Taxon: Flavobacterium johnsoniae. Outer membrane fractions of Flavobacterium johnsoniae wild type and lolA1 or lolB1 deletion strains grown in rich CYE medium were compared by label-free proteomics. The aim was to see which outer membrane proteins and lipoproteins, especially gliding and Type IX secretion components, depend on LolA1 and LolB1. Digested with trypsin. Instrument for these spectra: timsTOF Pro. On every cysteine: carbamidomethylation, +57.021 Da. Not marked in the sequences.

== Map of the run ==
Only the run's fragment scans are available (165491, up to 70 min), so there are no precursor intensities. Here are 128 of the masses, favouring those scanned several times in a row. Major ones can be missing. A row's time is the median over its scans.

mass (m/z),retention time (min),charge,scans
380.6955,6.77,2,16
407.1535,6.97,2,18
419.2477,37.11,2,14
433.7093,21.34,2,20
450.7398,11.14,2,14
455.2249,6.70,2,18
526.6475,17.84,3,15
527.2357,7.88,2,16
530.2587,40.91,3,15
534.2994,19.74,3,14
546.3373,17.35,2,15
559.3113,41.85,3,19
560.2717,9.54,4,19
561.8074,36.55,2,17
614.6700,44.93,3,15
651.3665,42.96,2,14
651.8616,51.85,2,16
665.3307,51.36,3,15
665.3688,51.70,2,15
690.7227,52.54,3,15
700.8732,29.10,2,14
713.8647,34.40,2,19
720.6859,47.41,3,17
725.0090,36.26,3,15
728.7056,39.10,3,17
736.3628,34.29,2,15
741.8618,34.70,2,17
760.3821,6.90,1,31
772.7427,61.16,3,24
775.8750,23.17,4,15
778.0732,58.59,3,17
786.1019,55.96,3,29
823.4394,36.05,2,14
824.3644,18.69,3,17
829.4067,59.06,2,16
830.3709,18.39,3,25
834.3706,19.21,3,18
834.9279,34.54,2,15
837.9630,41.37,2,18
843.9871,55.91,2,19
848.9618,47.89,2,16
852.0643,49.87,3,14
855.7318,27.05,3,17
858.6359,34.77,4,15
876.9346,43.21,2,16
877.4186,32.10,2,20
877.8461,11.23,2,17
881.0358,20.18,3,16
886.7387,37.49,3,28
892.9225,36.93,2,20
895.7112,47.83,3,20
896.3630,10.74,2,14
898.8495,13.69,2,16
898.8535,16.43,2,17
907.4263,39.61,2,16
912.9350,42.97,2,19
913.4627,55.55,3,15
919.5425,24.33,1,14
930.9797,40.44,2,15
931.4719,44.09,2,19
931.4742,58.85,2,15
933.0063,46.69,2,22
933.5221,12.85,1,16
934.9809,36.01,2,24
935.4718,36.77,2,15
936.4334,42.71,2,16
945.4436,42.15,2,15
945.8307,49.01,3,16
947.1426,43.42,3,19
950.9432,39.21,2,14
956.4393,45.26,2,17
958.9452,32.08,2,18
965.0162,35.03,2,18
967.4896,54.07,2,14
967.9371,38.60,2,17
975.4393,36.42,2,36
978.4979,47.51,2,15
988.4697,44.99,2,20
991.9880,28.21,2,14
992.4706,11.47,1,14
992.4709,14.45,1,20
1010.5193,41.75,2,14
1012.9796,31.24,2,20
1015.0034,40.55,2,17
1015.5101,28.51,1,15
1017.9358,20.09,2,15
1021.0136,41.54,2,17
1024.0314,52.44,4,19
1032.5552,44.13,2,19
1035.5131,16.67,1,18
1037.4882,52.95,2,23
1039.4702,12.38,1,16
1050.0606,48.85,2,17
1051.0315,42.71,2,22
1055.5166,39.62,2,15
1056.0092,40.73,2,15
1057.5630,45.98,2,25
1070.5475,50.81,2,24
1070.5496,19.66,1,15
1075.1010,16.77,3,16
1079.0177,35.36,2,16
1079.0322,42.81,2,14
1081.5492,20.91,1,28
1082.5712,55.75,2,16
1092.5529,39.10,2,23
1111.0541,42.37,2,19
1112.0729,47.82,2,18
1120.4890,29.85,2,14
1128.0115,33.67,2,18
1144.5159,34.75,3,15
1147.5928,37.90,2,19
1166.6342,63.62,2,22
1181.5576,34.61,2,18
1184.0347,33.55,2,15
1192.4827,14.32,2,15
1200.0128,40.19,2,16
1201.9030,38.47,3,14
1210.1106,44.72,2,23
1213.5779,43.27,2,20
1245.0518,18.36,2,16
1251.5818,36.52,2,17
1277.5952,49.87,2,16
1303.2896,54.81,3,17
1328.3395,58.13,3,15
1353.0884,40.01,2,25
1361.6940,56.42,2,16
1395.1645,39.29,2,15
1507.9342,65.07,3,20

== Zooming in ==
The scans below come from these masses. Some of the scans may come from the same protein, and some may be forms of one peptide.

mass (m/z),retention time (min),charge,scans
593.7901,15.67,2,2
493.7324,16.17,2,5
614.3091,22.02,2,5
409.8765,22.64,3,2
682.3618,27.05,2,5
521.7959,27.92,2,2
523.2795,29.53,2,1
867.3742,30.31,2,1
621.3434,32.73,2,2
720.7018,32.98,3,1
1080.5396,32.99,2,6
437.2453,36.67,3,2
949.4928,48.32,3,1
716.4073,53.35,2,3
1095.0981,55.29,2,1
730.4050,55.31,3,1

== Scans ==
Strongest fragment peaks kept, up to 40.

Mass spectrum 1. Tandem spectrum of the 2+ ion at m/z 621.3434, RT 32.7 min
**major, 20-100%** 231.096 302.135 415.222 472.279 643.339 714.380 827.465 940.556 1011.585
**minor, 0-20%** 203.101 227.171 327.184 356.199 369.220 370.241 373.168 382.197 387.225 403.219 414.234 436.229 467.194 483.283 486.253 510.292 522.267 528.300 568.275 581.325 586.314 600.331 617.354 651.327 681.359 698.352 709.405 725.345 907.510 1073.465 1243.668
Candidate peptides:
#1 TEAIIAGNPLDK (99%)
Annotation: 203.101 = a2, 231.096 = b2, 302.135 = b3, 387.225 = a4, 414.234 = y8^2, 415.222 = b4, 472.279 = y4, 510.292 = b5-H2O, 528.300 = b5, 581.325 = b6-H2O, 586.314 = y5, 643.339 = y6, 714.380 = y7, 827.465 = y8, 940.556 = y9, 1011.585 = y10

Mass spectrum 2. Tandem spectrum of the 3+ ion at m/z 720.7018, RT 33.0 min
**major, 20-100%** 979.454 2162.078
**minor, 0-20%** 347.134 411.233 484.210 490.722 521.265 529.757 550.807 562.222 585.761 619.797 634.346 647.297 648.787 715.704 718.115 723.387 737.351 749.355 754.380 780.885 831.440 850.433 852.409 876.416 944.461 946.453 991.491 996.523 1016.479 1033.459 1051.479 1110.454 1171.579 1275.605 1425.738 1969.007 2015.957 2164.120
Candidate peptides:
#1 LINQNNGIEISSQDLSTGEK (90%)
Annotation: 521.265 = y5, 634.346 = y6, 737.351 = b7-NH3, 749.355 = y7, 754.380 = b7, 780.885 = y15-NH3^2, 850.433 = b8-NH3, 946.453 = y9-H2O, 996.523 = b9, 1033.459 = y10-H2O, 1051.479 = y10, 1275.605 = y12-H2O

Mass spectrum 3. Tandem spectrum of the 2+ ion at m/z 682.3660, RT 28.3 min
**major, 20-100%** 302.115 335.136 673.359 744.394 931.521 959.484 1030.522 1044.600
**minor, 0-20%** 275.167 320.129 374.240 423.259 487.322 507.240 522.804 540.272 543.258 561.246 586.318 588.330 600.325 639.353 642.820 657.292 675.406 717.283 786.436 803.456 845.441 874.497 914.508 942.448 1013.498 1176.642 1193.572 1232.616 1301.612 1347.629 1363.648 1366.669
Candidate peptides:
#1 STMIGAQTSLVQK (99%)
Annotation: 275.167 = y2, 302.115 = b3-H2O, 320.129 = b3, 374.240 = y3, 487.322 = y4, 522.804 = y10^2, 543.258 = b6-H2O, 588.330 = y11^2, 673.359 = p-H2O^2, 675.406 = y6, 786.436 = y7-NH3, 803.456 = y7, 874.497 = y8, 914.508 = y9-NH3, 931.521 = y9, 1044.600 = y10
Another precursor seems to contribute: NGYANTASYLYK [z=2] - 335.136 = b3, 423.259 = y3, 586.318 = y4, 744.394 = y6, 845.441 = y7, 959.484 = y8, 1030.522 = y9

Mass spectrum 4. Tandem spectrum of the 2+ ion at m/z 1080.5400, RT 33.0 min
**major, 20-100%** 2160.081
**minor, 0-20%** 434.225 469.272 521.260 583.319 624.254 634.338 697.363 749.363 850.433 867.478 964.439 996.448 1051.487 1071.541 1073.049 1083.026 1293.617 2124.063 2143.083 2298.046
The same neutral mass as scan 2, in a different charge state and at about the same time. Recurring here: that scan's y5, y6, y7 and y10.
Candidate peptides:
#1 LINQNNGIEISSQDLSTGEK (99%)
Annotation: 434.225 = y4, 469.272 = b4, 521.260 = y5, 583.319 = b5, 634.338 = y6, 697.363 = b6, 749.363 = y7, 850.433 = b8-NH3, 867.478 = b8, 1051.487 = y10, 1071.541 = p-H2O^2, 1293.617 = y12, 2160.081 = p

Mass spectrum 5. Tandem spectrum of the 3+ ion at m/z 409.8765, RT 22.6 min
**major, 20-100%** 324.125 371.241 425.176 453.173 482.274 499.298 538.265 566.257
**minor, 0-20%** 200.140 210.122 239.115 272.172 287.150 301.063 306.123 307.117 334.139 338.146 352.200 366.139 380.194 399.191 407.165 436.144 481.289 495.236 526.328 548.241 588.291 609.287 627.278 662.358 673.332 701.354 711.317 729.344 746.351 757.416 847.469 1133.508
Candidate peptides:
#1 DAHEIYQVPR (99%)
Annotation: 272.172 = y2, 306.123 = b3-H2O, 338.146 = internal AHE, 371.241 = y3, 380.194 = internal HEI, 425.176 = a4, 453.173 = b4, 481.289 = y4-H2O, 482.274 = y4-NH3, 499.298 = y4, 538.265 = a5, 548.241 = b5-H2O, 566.257 = b5, 662.358 = y5, 711.317 = b6-H2O

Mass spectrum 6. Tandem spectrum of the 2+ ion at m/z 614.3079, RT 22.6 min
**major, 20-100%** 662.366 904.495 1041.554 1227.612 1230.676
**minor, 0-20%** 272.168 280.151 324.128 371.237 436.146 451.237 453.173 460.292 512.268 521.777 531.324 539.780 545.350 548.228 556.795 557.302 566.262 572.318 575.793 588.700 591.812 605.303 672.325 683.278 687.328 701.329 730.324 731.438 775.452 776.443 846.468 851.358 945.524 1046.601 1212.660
The same neutral mass as scan 5, in a different charge state and at about the same time. Recurring here: that scan's b4, b5, y2, y3 and y5.
Candidate peptides:
#1 DAHEIYQVPR (99%)
Annotation: 272.168 = y2, 324.128 = b3, 371.237 = y3, 453.173 = b4, 512.268 = y8-H2O^2, 556.795 = y9^2, 566.262 = b5, 605.303 = p-H2O^2, 662.366 = y5, 775.452 = y6, 904.495 = y7, 1041.554 = y8, 1227.612 = p

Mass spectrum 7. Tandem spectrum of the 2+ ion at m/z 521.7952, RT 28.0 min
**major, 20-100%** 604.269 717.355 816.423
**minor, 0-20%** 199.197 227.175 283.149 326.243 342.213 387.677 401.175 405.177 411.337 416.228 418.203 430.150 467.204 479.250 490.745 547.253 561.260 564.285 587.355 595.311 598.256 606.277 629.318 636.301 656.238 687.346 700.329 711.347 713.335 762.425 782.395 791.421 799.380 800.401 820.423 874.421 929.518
Candidate peptides:
#1 IIVLGENER (99%)
Annotation: 227.175 = b2, 326.243 = b3, 401.175 = y3-NH3, 418.203 = y3, 547.253 = y4, 604.269 = y5, 700.329 = y6-NH3, 717.355 = y6, 799.380 = y7-NH3, 816.423 = y7, 929.518 = y8

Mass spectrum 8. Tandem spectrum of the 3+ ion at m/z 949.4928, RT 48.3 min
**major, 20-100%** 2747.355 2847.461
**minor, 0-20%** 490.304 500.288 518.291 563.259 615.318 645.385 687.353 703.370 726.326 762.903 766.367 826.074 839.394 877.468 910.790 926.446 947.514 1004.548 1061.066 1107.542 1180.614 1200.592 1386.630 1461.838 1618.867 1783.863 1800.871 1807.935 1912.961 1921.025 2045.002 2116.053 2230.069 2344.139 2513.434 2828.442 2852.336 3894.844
Candidate peptides:
#1 IPSLITSHSPTTIISSDGISIYQMER (60%)
Annotation: 563.259 = y4, 726.326 = y5, 839.394 = y6, 926.446 = y7, 1004.548 = b20^2, 1061.066 = b21^2, 1461.838 = b14, 1807.935 = b18, 1921.025 = b19

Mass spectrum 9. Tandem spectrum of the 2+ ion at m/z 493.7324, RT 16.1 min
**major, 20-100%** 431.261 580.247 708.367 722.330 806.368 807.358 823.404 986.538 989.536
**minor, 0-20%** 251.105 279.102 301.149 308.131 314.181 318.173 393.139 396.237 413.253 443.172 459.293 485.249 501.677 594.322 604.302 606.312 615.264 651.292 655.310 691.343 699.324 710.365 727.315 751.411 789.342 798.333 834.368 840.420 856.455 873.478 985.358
Candidate peptides:
#1 YDNYINGK (99%)
Annotation: 251.105 = a2, 279.102 = b2, 301.149 = y3-NH3, 318.173 = y3, 393.139 = b3, 413.253 = y4-H2O, 431.261 = y4, 594.322 = y5, 691.343 = y6-NH3, 708.367 = y6, 806.368 = y7-NH3, 823.404 = y7

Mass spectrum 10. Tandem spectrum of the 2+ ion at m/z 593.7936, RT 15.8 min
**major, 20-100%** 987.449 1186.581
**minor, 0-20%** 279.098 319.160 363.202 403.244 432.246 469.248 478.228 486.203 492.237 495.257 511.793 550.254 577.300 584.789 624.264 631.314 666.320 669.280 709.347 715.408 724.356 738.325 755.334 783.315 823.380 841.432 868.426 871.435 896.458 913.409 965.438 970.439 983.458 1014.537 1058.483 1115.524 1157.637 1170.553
Candidate peptides:
#1 AKYDNYIN(+0.98)GK (98%)
Annotation: 319.160 = y3, 363.202 = b3, 432.246 = y4, 478.228 = b4, 584.789 = p-H2O^2, 709.347 = y6, 755.334 = b6, 868.426 = b7, 965.438 = b8-H2O, 983.458 = b8, 987.449 = y8, 1115.524 = y9

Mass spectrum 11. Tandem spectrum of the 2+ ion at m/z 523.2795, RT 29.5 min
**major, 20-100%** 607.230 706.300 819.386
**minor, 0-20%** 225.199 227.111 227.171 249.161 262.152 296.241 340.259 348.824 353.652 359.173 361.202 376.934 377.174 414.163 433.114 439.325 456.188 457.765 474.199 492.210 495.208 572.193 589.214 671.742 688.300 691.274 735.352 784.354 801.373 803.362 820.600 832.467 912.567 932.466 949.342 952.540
Candidate peptides:
#1 LLIVDDDSR (99%)
Annotation: 227.171 = b2, 262.152 = y2, 340.259 = b3, 353.652 = y6^2, 359.173 = y3-H2O, 377.174 = y3, 439.325 = b4, 474.199 = y4-H2O, 492.210 = y4, 589.214 = y5-H2O, 607.230 = y5, 688.300 = y6-H2O, 706.300 = y6, 801.373 = y7-H2O, 819.386 = y7, 932.466 = y8

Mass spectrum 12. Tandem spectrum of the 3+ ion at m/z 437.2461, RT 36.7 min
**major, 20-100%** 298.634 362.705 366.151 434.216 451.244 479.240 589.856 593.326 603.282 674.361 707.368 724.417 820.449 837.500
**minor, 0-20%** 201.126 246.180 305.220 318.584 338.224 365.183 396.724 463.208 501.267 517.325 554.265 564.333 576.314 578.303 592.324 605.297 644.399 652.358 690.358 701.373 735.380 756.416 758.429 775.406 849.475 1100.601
Candidate peptides:
#1 MIDILNNHIVK (90%)
Annotation: 246.180 = y2, 362.705 = y6^2, 479.240 = internal LNNH, 589.856 = y10^2, 724.417 = y6, 837.500 = y7

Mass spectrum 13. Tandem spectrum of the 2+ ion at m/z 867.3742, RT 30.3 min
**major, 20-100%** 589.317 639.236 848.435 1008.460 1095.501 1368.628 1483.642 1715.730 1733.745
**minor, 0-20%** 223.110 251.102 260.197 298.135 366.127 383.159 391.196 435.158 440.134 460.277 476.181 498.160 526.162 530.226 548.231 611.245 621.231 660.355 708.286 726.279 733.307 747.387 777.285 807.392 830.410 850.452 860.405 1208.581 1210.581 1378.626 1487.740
Candidate peptides:
#1 SYDCLSCTSAEEALK (99%)
Annotation: 223.110 = a2, 251.102 = b2, 260.197 = y2, 366.127 = b3, 460.277 = y4, 476.181 = internal DCLS, 526.162 = b4, 589.317 = y5, 611.245 = a5, 621.231 = b5-H2O, 639.236 = b5, 660.355 = y6, 726.279 = b6, 733.307 = y13-H2O^2, 747.387 = y7, 848.435 = y8, 1008.460 = y9, 1095.501 = y10, 1208.581 = y11, 1368.628 = y12, 1483.642 = y13

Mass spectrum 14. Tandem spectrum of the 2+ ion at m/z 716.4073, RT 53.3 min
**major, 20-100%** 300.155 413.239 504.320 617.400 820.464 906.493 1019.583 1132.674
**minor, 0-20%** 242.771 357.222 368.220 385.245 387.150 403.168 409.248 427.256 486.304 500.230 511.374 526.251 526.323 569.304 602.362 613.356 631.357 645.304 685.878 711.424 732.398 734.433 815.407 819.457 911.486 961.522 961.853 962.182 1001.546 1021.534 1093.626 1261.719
Candidate peptides:
#1 AVELLSSDIPFLK (99%)
Annotation: 300.155 = b3, 385.245 = a4, 413.239 = b4, 486.304 = y4-H2O, 504.320 = y4, 526.323 = b5, 613.356 = b6, 617.400 = y5, 631.357 = y11^2, 815.407 = b8, 819.457 = y7, 906.493 = y8, 1019.583 = y9, 1132.674 = y10, 1261.719 = y11

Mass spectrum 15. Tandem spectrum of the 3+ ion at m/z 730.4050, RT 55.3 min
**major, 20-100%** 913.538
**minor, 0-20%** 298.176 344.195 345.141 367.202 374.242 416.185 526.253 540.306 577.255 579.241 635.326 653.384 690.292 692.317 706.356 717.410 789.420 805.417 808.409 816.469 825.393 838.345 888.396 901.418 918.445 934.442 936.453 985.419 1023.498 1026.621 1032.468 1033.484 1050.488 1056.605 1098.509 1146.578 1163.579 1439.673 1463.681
Candidate peptides:
#1 LVMQYATENIIPVTLELGGK (99%)
Annotation: 298.176 = internal PVT, 344.195 = b3, 345.141 = internal TEN, 374.242 = y4, 540.306 = internal PVTLE, 635.326 = b5, 653.384 = internal PVTLEL, 706.356 = b6, 717.410 = y7, 816.469 = y8, 913.538 = y9, 918.445 = b8-H2O, 936.453 = b8, 1026.621 = y10, 1032.468 = b9-H2O, 1033.484 = b9-NH3, 1050.488 = b9, 1163.579 = b10

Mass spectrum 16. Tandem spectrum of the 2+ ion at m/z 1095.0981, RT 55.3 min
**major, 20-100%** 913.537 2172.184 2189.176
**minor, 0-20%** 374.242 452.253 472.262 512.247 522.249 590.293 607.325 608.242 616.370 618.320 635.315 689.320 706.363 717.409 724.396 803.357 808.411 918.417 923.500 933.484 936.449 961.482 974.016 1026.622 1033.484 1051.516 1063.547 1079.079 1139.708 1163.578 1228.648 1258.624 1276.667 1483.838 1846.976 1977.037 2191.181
The same neutral mass as scan 15, in a different charge state and at about the same time. The peaks in common include that scan's b5, b6, b8, b10, y4, y7, y9 and y10.
Candidate peptides:
#1 LVMQYATENIIPVTLELGGK (99%)
Annotation: 374.242 = y4, 472.262 = b4, 607.325 = a5, 616.370 = y6, 635.315 = b5, 689.320 = b6-NH3, 706.363 = b6, 717.409 = y7, 913.537 = y9, 923.500 = y17^2, 936.449 = b8, 1026.622 = y10, 1033.484 = b9-NH3, 1139.708 = y11, 1163.578 = b10, 1276.667 = b11, 1483.838 = y14, 1977.037 = y18

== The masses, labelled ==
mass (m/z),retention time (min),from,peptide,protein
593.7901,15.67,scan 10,AKYDNYIN(+0.98)GK,Aldehyde dehydrogenase (A5FFM7)
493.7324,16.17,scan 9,YDNYINGK,Aldehyde dehydrogenase (A5FFM7)
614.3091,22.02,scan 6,DAHEIYQVPR,Aldehyde dehydrogenase (A5FFM7)
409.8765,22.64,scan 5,DAHEIYQVPR,Aldehyde dehydrogenase (A5FFM7)
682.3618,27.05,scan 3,STMIGAQTSLVQK,Aldehyde dehydrogenase (A5FFM7)
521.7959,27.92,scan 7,IIVLGENER,AAA ATPase (A5FA88)
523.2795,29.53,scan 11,LLIVDDDSR,Response regulator receiver domain-containing protein (A0A1M6UVJ8)
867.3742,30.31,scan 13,SYDCLSCTSAEEALK,Response regulator receiver domain-containing protein (A0A1M6UVJ8)
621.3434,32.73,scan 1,TEAIIAGNPLDK,Aldehyde dehydrogenase (A5FFM7)
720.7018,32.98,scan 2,LINQNNGIEISSQDLSTGEK,AAA ATPase (A5FA88)
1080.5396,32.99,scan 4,LINQNNGIEISSQDLSTGEK,AAA ATPase (A5FA88)
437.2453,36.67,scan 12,MIDILNNHIVK,AAA ATPase (A5FA88)
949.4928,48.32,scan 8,IPSLITSHSPTTIISSDGISIYQMER (uncertain),"AAA ATPase (A5FA88), if the peptide is right"
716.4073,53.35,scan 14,AVELLSSDIPFLK,AAA ATPase (A5FA88)
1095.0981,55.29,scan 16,LVMQYATENIIPVTLELGGK,Aldehyde dehydrogenase (A5FFM7)
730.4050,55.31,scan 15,LVMQYATENIIPVTLELGGK,Aldehyde dehydrogenase (A5FFM7)

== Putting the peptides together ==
- Scans 1, 3, 5, 6, 9, 10, 15 and 16: 6 peptides of Aldehyde dehydrogenase (Fjoh_2967, A5FFM7). These scans cover residues 12-21, 242-261, 320-344 and 433-442 of its 501 residues.
- Scans 2, 4, 7, 12 and 14: 4 peptides of AAA ATPase (Fjoh_4877, A5FA88). These scans cover residues 239-258, 297-307, 349-361 and 445-453 of its 591 residues. Scan 8 may belong here too.
- Scans 11 and 13: 2 peptides of Response regulator receiver domain-containing protein (SAMN05444388_104231, A0A1M6UVJ8). These scans cover residues 6-14 and 27-41 of its 121 residues.